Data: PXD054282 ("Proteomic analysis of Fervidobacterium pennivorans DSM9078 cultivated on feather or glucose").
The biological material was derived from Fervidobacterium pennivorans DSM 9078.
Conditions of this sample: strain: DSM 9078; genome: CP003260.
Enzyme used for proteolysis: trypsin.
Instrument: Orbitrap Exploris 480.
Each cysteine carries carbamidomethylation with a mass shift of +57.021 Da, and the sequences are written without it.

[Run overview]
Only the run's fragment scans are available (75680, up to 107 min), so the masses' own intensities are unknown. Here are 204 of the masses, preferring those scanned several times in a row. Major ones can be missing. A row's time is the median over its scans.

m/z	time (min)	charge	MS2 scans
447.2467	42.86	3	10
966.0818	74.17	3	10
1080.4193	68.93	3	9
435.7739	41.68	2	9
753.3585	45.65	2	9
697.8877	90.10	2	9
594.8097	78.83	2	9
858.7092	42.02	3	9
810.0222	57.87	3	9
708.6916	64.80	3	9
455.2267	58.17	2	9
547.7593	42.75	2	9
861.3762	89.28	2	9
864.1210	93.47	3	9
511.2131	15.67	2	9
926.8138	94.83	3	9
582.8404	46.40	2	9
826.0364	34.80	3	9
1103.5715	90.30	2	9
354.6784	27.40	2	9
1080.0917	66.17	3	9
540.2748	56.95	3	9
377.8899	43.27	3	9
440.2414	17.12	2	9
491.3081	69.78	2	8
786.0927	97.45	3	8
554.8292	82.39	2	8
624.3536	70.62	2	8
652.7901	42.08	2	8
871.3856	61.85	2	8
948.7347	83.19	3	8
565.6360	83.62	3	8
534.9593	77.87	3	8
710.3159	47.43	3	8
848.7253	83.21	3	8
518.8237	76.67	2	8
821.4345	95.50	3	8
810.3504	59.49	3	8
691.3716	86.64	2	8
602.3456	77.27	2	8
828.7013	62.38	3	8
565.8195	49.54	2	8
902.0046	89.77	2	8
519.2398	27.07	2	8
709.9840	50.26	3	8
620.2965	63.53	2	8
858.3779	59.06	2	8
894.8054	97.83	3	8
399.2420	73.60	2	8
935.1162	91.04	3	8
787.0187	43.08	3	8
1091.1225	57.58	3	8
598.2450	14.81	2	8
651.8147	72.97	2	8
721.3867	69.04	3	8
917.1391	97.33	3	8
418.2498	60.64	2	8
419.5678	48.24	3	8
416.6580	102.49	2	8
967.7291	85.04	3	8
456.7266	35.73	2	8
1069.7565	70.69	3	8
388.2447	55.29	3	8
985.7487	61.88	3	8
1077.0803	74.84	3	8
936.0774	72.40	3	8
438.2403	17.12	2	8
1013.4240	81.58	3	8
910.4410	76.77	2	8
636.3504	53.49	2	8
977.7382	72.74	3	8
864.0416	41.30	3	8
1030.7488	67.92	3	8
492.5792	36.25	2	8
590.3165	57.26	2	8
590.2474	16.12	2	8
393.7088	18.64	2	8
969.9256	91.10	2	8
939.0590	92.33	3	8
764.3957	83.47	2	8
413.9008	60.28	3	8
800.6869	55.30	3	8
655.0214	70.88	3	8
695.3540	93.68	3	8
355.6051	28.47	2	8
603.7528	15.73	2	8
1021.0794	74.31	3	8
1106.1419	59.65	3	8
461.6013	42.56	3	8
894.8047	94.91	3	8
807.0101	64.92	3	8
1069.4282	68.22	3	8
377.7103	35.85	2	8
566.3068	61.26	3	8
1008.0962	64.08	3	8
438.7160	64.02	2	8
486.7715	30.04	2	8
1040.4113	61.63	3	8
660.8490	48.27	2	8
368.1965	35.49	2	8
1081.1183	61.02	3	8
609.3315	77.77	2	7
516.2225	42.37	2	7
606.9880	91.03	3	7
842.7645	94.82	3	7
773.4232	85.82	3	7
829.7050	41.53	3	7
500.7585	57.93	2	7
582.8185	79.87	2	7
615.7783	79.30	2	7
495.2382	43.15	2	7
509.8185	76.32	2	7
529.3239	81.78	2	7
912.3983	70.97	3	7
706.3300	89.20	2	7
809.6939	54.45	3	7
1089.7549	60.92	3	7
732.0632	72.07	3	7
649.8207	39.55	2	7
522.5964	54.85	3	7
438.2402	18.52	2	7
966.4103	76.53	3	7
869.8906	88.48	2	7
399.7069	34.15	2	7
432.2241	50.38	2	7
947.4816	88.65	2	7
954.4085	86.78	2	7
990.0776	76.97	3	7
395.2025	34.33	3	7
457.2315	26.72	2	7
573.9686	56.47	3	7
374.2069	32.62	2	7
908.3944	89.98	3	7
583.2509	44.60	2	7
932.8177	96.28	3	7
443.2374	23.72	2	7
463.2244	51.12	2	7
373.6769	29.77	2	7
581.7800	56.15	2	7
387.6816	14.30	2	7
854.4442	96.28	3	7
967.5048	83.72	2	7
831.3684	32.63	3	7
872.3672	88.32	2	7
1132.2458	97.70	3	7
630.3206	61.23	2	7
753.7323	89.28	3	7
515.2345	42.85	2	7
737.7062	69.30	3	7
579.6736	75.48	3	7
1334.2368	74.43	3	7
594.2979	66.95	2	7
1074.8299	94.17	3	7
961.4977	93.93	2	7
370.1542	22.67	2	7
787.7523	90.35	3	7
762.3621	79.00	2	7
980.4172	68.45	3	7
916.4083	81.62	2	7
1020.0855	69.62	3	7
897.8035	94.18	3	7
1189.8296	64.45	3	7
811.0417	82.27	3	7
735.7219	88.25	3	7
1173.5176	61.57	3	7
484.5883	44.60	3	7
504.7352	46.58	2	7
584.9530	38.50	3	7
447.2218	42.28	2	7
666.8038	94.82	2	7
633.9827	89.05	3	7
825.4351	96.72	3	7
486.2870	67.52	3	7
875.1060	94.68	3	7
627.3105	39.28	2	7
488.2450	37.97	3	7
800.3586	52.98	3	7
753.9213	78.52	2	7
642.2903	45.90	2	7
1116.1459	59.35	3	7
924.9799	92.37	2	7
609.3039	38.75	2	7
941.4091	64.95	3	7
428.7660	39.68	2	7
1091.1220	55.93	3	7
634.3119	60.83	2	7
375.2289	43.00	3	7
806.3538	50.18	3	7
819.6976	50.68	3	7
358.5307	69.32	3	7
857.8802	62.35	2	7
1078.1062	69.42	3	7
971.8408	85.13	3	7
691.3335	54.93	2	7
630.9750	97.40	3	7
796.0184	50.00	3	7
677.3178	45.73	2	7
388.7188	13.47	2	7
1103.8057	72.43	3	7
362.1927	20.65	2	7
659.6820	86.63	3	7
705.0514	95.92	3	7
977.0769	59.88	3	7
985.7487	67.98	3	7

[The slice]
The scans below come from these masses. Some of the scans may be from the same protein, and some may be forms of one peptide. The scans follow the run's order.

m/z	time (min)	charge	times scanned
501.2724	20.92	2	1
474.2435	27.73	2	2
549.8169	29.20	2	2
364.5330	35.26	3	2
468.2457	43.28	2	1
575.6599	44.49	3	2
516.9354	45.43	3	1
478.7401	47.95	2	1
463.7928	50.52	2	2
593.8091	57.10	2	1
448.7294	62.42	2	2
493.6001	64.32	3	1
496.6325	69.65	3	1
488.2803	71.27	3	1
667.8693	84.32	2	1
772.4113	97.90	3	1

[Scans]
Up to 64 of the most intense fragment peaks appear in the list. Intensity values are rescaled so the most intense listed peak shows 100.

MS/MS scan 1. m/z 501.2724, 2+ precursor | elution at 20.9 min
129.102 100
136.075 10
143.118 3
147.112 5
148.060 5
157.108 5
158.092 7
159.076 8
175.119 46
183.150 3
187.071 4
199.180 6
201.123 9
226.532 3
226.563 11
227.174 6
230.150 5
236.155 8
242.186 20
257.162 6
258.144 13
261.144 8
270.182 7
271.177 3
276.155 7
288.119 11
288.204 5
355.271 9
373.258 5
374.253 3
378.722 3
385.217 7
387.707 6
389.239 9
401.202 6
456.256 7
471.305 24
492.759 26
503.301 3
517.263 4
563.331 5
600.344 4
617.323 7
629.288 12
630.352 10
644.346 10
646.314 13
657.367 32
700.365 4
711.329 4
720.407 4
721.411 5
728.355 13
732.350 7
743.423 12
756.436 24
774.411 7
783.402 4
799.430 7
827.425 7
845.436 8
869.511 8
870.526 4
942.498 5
Interpretation: RIDDEVVR [99%]
From: Carbohydrate ABC transporter membrane protein 2, CUT1 family (Ferpe_0195, H9UA03)
Fragment annotation: y1 175.119; precursor-NH3++ 492.759; b6 728.355; b5 629.288; y7 845.436; y5 617.323; b7 827.425; a7 799.430; y6 732.350; y1-NH3 158.092; b3 385.217; y2-NH3 257.162; y3 373.258; y1-H2O 157.108; b6-NH3 711.329; a6 700.365

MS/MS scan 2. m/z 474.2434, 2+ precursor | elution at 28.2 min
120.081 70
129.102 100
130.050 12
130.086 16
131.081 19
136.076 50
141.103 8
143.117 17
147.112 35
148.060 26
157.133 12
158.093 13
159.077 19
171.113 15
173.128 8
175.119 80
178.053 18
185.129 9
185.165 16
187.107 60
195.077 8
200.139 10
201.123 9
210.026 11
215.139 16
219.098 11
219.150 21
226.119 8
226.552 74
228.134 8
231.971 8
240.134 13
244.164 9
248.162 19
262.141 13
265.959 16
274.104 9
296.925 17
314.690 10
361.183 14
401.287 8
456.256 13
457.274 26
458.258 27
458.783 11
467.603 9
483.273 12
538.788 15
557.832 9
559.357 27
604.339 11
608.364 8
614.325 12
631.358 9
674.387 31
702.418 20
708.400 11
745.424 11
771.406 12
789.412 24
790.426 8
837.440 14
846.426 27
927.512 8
Interpretation: unknown

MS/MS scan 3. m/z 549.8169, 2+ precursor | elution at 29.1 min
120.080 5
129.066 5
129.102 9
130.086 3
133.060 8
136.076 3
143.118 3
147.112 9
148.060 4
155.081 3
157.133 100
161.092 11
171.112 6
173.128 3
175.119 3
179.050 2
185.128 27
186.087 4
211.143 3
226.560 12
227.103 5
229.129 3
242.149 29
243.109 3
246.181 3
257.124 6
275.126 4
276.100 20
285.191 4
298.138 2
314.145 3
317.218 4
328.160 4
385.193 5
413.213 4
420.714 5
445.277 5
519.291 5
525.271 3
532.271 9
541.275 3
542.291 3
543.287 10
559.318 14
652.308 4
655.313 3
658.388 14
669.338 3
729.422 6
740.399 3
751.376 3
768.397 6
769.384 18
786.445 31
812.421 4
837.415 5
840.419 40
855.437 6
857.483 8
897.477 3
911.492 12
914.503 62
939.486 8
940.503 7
Interpretation: AIGAGAVNQAVK [99%]
From: Stage V sporulation protein S (Ferpe_1257, H9UCU4)
Fragment annotation: a2 157.133; y10 914.503; y8 786.445; b3 242.149; b2 185.128; y5 559.318; y6 658.388; y1-H2O 129.102; y1 147.112; y9 857.483; IG internal 171.112; y7 729.422; GAGA internal 257.124; GA internal 129.066; y4 445.277; y3 317.218; GAG internal 186.087; AVNQ internal 413.213; NQA internal 314.145; y1-NH3 130.086; NQ internal 243.109; y5-NH3 542.291; y10-NH3 897.477; IG-CO internal 143.118; y2 246.181

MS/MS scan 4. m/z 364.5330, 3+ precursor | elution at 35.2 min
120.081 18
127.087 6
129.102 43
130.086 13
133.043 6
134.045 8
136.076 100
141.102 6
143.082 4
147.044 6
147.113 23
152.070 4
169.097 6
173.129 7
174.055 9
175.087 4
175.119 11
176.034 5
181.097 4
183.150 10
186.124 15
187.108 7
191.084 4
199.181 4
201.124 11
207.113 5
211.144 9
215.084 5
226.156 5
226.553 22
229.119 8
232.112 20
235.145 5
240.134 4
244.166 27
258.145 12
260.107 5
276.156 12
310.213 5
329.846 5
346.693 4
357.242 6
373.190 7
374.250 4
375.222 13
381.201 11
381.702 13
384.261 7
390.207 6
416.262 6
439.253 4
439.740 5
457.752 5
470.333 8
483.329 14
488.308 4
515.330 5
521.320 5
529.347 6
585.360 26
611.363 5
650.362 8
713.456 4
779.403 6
Interpretation: NVVEEFAKR [90%]
From: Carbohydrate ABC transporter membrane protein 2, CUT1 family (Ferpe_0195, H9UA03)
Fragment annotation: imm(F) 120.081; a2 186.124; y6-H2O++ 381.201; y1 175.119; y5 650.362; y6++ 390.207; y6 779.403; y4 521.320; y7++ 439.740; y3 374.250

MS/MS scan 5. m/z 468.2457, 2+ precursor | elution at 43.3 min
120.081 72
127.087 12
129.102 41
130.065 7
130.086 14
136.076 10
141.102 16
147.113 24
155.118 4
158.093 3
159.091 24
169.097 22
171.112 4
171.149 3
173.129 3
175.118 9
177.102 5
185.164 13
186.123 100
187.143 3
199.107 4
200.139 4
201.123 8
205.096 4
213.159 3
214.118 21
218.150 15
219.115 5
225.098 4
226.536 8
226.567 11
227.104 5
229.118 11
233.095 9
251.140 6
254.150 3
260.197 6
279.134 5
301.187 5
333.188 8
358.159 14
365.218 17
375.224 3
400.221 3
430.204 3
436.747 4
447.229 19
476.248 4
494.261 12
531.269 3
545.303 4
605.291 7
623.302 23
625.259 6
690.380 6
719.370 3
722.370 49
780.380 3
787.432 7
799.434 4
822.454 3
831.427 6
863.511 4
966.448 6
Relative to scan 4, this peptide measures about 156.10 Da lighter. Moved by the same mass: scan 4's y3 to 218.150 (y2 here), y4 to 365.218 (y3 here), y5 to 494.261 (y4 here), y6 to 623.302 (y5 here).
Interpretation: NVVEEFAK [99%]
From: Carbohydrate ABC transporter membrane protein 2, CUT1 family (Ferpe_0195, H9UA03)
Fragment annotation: a2 186.123; imm(F) 120.081; y6 722.370; y1-H2O 129.102; y1 147.113; y5 623.302; b2 214.118; y3 365.218; y2 218.150; VEE internal 358.159; y1-NH3 130.086; y4 494.261; VE internal 229.118; y2-NH3 201.123; y5-H2O 605.291; y4-H2O 476.248; y2-H2O 200.139

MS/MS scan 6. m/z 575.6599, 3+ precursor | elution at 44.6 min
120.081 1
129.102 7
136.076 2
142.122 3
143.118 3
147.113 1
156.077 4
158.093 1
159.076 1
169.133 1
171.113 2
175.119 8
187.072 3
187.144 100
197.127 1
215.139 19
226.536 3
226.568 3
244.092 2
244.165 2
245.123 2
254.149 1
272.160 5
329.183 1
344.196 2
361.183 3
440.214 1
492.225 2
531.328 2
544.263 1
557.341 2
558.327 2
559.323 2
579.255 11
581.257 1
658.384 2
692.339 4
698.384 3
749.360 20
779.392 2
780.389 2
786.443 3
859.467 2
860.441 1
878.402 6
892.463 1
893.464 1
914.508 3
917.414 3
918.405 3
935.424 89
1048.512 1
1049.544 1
Relative to scan 3, the neutral mass is about 626.34 Da heavier. The peaks in common include that scan's y1, y5, y6, y8 and y10.
Interpretation: GKAEIQAIGAGAVNQAVK [90%]
From: Stage V sporulation protein S (Ferpe_1257, H9UCU4)
Fragment annotation: y1-H2O 129.102; y10 914.508; y8 786.443; b7 698.384; y5 559.323; y6 658.384; y1 147.113; b3-H2O++ 120.081
Probably mixed in: TIGEGLSMGER, charge 2, m/z 575.28; its peaks: y1 175.119; b2 215.139; b3 272.160; y3 361.183; y4 492.225; y5 579.255; y6 692.339; y7 749.360; y8 878.402; y9 935.424; y10 1048.512

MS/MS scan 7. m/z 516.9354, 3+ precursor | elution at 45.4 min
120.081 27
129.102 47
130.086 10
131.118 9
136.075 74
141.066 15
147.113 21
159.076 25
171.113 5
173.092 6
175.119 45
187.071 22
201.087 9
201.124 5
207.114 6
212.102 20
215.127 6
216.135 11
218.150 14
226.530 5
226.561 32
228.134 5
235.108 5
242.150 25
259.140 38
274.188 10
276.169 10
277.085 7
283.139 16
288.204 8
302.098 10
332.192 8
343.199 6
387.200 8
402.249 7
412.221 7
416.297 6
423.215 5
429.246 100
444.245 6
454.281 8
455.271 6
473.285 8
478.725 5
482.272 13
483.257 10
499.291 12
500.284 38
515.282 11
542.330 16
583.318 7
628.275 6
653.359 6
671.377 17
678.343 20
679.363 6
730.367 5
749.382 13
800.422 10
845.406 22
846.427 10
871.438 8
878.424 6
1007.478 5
Interpretation: SKLDAYAEEIPNAK [99%]
From: Carbohydrate ABC transporter membrane protein 2, CUT1 family (Ferpe_0195, H9UA03)
Fragment annotation: y4 429.246; imm(Y) 136.075; y1-H2O 129.102; y1 147.113; b6 678.343; y6 671.377; y5 542.330; PNA internal 283.139; y2 218.150; b7 749.382; b5 515.282; b2 216.135; y7 800.422; y1-NH3 130.086; y3 332.192; y4-NH3 412.221; b4 444.245; b8 878.424; y4++ 215.127; y6-H2O 653.359; y2-NH3 201.124

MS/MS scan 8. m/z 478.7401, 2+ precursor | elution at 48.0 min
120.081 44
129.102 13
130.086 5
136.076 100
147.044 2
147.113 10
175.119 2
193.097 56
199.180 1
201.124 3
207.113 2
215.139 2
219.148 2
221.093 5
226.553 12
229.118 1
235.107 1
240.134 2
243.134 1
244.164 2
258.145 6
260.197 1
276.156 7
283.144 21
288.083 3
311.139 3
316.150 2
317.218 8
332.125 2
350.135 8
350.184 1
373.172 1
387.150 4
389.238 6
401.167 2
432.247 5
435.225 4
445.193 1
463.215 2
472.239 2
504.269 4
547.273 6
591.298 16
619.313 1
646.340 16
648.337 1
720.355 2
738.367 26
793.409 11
Interpretation: YFVDDGIK [99%]
From: Carbohydrate ABC transporter membrane protein 2, CUT1 family (Ferpe_0195, H9UA03)
Fragment annotation: imm(Y) 136.076; imm(F) 120.081; a2 283.144; y6 646.340; y1-H2O 129.102; y7 793.409; y1 147.113; y3 317.218; y5 547.273; y4 432.247; y1-NH3 130.086; VDDG internal 387.150; b2 311.139; DDG internal 288.083; DDGI internal 401.167; y2 260.197

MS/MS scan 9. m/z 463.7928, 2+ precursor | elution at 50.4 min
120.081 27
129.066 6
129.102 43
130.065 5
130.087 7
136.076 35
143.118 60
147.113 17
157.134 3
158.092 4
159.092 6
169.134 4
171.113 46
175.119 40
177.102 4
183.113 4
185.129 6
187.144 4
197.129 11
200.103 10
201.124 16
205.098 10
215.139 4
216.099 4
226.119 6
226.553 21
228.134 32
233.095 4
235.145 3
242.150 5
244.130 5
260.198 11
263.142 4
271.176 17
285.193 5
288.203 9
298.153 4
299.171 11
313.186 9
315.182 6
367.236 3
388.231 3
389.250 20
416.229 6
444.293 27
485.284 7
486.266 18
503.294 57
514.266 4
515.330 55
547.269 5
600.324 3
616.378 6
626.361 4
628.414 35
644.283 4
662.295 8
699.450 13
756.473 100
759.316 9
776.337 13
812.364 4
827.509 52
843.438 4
Interpretation: VAGALAGVIR [99%]
From: Stage V sporulation protein S (Ferpe_1257, H9UCU4)
Fragment annotation: y8 756.473; a2 143.118; y5 515.330; y9 827.509; b2 171.113; y1 175.119; y6 628.414; b3 228.134; y4 444.293; y2-NH3 271.176; y7 699.450; b4 299.171; AGA internal 200.103; y2 288.203; AGAL internal 313.186; AG internal 129.066; AL internal 185.129; GAL internal 242.150; y1-NH3 158.092; AL-CO internal 157.134

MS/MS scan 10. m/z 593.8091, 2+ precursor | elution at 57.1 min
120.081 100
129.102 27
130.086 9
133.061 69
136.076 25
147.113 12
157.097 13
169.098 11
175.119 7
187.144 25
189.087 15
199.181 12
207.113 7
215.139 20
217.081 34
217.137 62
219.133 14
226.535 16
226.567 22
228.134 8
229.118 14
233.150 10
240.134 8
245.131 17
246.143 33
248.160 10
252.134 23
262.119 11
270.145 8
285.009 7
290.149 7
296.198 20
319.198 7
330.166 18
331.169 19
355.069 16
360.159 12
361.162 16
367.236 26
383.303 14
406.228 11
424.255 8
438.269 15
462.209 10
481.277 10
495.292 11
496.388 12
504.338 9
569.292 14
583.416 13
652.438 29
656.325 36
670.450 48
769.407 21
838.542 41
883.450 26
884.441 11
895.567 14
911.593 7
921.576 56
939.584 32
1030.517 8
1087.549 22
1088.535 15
Interpretation: VGFNLSYSATK [99%]
From: Carbohydrate ABC transporter membrane protein 2, CUT1 family (Ferpe_0195, H9UA03)
Fragment annotation: imm(F) 120.081; y6 656.325; a2 129.102; y8 883.450; imm(Y) 136.076; y10 1087.549; y7 769.407; y5 569.292; b2 157.097; y1 147.113; y4 406.228; y2 248.160; y1-NH3 130.086; y9 1030.517; y3 319.198

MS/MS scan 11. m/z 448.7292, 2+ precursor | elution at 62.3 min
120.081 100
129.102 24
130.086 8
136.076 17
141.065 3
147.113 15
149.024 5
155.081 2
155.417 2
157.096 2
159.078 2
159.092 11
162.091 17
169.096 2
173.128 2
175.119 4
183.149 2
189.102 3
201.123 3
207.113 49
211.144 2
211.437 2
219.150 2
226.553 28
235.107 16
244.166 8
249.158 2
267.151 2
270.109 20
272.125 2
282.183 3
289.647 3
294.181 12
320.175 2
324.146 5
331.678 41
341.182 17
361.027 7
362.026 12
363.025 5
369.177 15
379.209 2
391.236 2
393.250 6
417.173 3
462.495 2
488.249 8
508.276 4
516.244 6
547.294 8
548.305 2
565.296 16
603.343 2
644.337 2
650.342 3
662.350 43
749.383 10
Interpretation: FSPGDVFK [99%]
From: Carbohydrate ABC transporter membrane protein 2, CUT1 family (Ferpe_0195, H9UA03)
Fragment annotation: imm(F) 120.081; a2 207.113; y6 662.350; y6++ 331.678; y1-H2O 129.102; PGD internal 270.109; y5 565.296; b2 235.107; PGDV internal 369.177; y1 147.113; y2 294.181; y7 749.383; y1-NH3 130.086; PGDVF internal 516.244; y3 393.250; y4 508.276; PG internal 155.081; GDV internal 272.125; y6-H2O 644.337

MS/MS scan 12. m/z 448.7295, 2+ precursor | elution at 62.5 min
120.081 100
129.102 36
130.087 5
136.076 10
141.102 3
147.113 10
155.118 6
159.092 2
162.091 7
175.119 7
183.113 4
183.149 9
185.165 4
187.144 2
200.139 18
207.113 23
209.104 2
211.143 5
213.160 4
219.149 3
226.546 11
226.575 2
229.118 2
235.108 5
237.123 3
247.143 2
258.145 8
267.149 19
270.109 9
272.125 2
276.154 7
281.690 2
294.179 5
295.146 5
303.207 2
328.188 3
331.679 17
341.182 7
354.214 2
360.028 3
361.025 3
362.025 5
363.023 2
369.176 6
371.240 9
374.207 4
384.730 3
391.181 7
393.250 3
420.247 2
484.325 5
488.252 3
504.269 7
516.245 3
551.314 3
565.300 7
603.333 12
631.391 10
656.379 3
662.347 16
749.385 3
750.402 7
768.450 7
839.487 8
The same precursor as scan 11 and at about the same time. Recurring here: that scan's b2, y1, y2, y3, y5, y6, y6++ and y7.
Interpretation: FSPGDVFK [99%]
From: Carbohydrate ABC transporter membrane protein 2, CUT1 family (Ferpe_0195, H9UA03)
Fragment annotation: imm(F) 120.081; y1-H2O 129.102; a2 207.113; y6++ 331.679; y6 662.347; y1 147.113; PGD internal 270.109; y5 565.300; PGDV internal 369.176; b2 235.108; y1-NH3 130.087; y2 294.179; PGDVF internal 516.245; y7 749.385; y3 393.250; GDV internal 272.125

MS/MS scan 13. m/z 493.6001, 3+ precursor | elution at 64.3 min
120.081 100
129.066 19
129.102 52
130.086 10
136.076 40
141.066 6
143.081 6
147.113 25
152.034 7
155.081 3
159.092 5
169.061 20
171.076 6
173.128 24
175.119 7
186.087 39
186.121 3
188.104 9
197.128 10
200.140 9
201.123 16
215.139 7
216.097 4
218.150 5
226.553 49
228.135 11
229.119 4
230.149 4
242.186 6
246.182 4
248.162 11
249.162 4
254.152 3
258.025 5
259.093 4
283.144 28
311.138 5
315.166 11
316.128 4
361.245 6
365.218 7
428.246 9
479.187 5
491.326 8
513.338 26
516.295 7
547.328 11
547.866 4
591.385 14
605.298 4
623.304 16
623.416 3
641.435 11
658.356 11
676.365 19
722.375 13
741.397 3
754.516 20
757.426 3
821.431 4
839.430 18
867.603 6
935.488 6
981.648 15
Relative to scan 5, the neutral mass is about 543.30 Da heavier. Recurring here: that scan's y1, y2, y3, y5 and y6. Shifted by that mass: scan 5's b2 to 757.426 (b7 here).
Interpretation: NTSLKNVVEEFAK [99%]
From: Carbohydrate ABC transporter membrane protein 2, CUT1 family (Ferpe_0195, H9UA03)
Fragment annotation: imm(F) 120.081; y1-H2O 129.102; y1 147.113; y2-NH3 201.123; y5 623.304; y6 722.375; b6 658.356; y1-NH3 130.086; y2-H2O 200.140; a2 188.104; y3 365.218; y8 935.488; y2 218.150; b2 216.097; y7 821.431; y5-H2O 605.298; b7 757.426
Probably mixed in: GQISINIIKPGIVK, charge 3, m/z 493.98; its peaks: b2 186.087; y2 246.182; y5 513.338; y6 641.435; y7 754.516; y8 867.603; y9 981.648

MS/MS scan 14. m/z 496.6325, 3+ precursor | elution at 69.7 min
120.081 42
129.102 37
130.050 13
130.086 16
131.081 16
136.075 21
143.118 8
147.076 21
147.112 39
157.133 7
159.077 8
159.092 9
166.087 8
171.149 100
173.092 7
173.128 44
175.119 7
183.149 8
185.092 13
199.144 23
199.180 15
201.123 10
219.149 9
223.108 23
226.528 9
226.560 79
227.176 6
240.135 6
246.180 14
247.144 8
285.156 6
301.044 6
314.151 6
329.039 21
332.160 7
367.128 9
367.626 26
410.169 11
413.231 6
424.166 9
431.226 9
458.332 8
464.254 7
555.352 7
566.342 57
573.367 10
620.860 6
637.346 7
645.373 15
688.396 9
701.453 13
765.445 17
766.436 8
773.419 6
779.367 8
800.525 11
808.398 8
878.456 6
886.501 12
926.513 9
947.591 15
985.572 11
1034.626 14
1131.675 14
Interpretation: VVSAPSFVKDVLVK [99%]
From: Carbohydrate ABC transporter membrane protein 2, CUT1 family (Ferpe_0195, H9UA03)
Fragment annotation: a2 171.149; y10++ 566.342; imm(F) 120.081; y1 147.112; y1-H2O 129.102; b2 199.144; y1-NH3 130.086; y12++ 645.373; y8 947.591; y10 1131.675; y2 246.180; y9 1034.626; y6 701.453; y7 800.525; y5 573.367; PSFV internal 431.226; y4 458.332; y5-H2O 555.352; PSF internal 332.160; PSF-H2O internal 314.151

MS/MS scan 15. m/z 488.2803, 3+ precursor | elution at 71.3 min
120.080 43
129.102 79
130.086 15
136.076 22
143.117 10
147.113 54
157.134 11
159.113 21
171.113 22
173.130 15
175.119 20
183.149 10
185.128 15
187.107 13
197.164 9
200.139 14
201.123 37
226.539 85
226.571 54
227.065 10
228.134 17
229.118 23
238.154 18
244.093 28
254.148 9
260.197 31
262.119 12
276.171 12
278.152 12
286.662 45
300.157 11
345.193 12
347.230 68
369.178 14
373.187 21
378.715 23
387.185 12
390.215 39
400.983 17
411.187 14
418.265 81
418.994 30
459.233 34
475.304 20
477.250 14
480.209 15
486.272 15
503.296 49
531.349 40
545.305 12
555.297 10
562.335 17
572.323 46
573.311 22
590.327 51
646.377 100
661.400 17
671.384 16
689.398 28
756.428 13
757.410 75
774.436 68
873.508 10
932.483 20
Interpretation: KFNISVQDLASLK [99%]
From: Carbohydrate ABC transporter membrane protein 2, CUT1 family (Ferpe_0195, H9UA03)
Fragment annotation: y6 646.377; y4 418.265; y1-H2O 129.102; y7-NH3 757.410; y7 774.436; y3 347.230; y1 147.113; b5 590.327; b4 503.296; b5-H2O 572.323; b5-H2O++ 286.662; imm(F) 120.080; y5 531.349; b3 390.215; y4-NH3++ 201.123; y2 260.197; QD internal 244.093; b6 689.398; y7-H2O++ 378.715; DL internal 229.118; b3-NH3 373.187; SV-CO internal 159.113; a4 475.304; b8 932.483; NI internal 228.134; a6 661.400; a5 562.335; b6-H2O 671.384; b4-NH3 486.272; y1-NH3 130.086; LA internal 185.128; NI-CO internal 200.139; y7-H2O 756.428; SV internal 187.107; DLAS internal 387.185; FN internal 262.119; b2 276.171; LA-CO internal 157.134; DLA internal 300.157; y8 873.508

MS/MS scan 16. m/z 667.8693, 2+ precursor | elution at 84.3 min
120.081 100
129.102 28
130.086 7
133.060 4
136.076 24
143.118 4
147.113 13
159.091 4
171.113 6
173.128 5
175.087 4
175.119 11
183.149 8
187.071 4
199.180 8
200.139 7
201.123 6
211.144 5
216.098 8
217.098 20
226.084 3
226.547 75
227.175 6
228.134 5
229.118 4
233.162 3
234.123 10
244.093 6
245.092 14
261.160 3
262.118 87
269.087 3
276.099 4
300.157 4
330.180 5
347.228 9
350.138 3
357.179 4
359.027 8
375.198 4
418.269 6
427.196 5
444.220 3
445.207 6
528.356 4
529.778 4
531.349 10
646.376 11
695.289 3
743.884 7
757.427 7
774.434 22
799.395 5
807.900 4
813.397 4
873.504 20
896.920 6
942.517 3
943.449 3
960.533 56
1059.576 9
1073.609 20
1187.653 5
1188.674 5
Against scan 15, this peptide measures about 128.10 Da lighter. Shared peaks include scan 15's y1, y3, y4, y5, y6, y7 and y8. Shifted by that mass: that scan's b3 to 262.118 (b2 here), b4 to 375.198 (b3 here).
Interpretation: FNISVQDLASLK [99%]
From: Carbohydrate ABC transporter membrane protein 2, CUT1 family (Ferpe_0195, H9UA03)
Fragment annotation: imm(F) 120.081; b2 262.118; y9 960.533; y1-H2O 129.102; y7 774.434; y10 1073.609; y8 873.504; b2-NH3 245.092; y1 147.113; y6 646.376; y5 531.349; a2 234.123; y3 347.228; QD-CO internal 216.098; NI-CO internal 200.139; y1-NH3 130.086; IS internal 201.123; y4 418.269; b4-NH3 445.207; QD internal 244.093; NI internal 228.134; IS-CO internal 173.128; y11 1187.653; QDL internal 357.179; b3 375.198; DLA internal 300.157; DL internal 229.118; b4-H2O 444.220; y9-H2O 942.517

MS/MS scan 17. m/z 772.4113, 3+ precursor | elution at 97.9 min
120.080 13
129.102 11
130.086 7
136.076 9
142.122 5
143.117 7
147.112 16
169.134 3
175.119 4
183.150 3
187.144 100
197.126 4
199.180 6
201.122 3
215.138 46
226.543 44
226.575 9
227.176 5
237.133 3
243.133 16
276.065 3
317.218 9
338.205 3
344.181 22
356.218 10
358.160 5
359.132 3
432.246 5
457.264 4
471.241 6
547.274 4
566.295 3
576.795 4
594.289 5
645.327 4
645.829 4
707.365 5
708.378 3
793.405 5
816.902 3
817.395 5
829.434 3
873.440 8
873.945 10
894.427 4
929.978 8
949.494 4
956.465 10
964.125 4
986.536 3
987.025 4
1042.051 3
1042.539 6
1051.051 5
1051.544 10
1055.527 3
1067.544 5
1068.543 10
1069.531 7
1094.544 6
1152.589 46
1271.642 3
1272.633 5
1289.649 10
Relative to scan 8, the neutral mass is about 1358.75 Da heavier. Recurring here: that scan's y1, y3, y4, y5 and y7.
Interpretation: TIEILLEDVHPVYFVDDGIK [99%]
From: Carbohydrate ABC transporter membrane protein 2, CUT1 family (Ferpe_0195, H9UA03)
Fragment annotation: a2 187.144; b2 215.138; y10 1152.589; b3 344.181; y1 147.112; IE internal 243.133; imm(F) 120.080; y1-H2O 129.102; IEI internal 356.218; y11 1289.649; y15++ isotope 873.945; y8 956.465; y18++ isotope 1051.544; imm(Y) 136.076; y3 317.218; y15++ 873.440; y16++ 929.978; y1-NH3 130.086; IL-CO internal 199.180; y18-NH3++ 1042.539; LLED internal 471.241; IL internal 227.176; y4 432.246; y7 793.405; LED internal 358.160; y11-NH3 1272.633; y18++ 1051.051; b2-H2O 197.126; b4 457.264; y11++ isotope 645.829; y5 547.274; y10++ 576.795; y11++ 645.327; VH internal 237.133; y11-H2O 1271.642; y14++ 816.902; IEI-H2O internal 338.205; y18-H2O++ 1042.051; y9 1055.527; y17++ 986.536

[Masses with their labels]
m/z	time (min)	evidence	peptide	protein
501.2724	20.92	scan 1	RIDDEVVR	Carbohydrate ABC transporter membrane protein 2, CUT1 family (H9UA03)
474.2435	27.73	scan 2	unknown	-
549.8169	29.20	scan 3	AIGAGAVNQAVK	Stage V sporulation protein S (H9UCU4)
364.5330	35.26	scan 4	NVVEEFAKR	Carbohydrate ABC transporter membrane protein 2, CUT1 family (H9UA03)
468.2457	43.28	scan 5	NVVEEFAK	Carbohydrate ABC transporter membrane protein 2, CUT1 family (H9UA03)
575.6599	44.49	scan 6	GKAEIQAIGAGAVNQAVK	Stage V sporulation protein S (H9UCU4)
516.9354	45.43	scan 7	SKLDAYAEEIPNAK	Carbohydrate ABC transporter membrane protein 2, CUT1 family (H9UA03)
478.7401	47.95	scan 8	YFVDDGIK	Carbohydrate ABC transporter membrane protein 2, CUT1 family (H9UA03)
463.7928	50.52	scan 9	VAGALAGVIR	Stage V sporulation protein S (H9UCU4)
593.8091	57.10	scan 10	VGFNLSYSATK	Carbohydrate ABC transporter membrane protein 2, CUT1 family (H9UA03)
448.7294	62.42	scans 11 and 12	FSPGDVFK	Carbohydrate ABC transporter membrane protein 2, CUT1 family (H9UA03)
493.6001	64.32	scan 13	NTSLKNVVEEFAK	Carbohydrate ABC transporter membrane protein 2, CUT1 family (H9UA03)
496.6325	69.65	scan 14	VVSAPSFVKDVLVK	Carbohydrate ABC transporter membrane protein 2, CUT1 family (H9UA03)
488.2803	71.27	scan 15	KFNISVQDLASLK	Carbohydrate ABC transporter membrane protein 2, CUT1 family (H9UA03)
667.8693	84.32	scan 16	FNISVQDLASLK	Carbohydrate ABC transporter membrane protein 2, CUT1 family (H9UA03)
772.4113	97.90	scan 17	TIEILLEDVHPVYFVDDGIK	Carbohydrate ABC transporter membrane protein 2, CUT1 family (H9UA03)

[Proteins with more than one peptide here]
- Scans 1, 4, 5, 7, 8, 10, 11, 12, 13, 14, 15, 16 and 17: 12 peptides of Carbohydrate ABC transporter membrane protein 2, CUT1 family (Ferpe_0195, H9UA03). These scans cover residues 326-359, 395-419, 448-461, 465-484 and 490-497 of its 719 residues.
- Scans 3, 6 and 9: 3 peptides of Stage V sporulation protein S (Ferpe_1257, H9UCU4). These scans cover residues 15-24 and 27-44 of its 87 residues.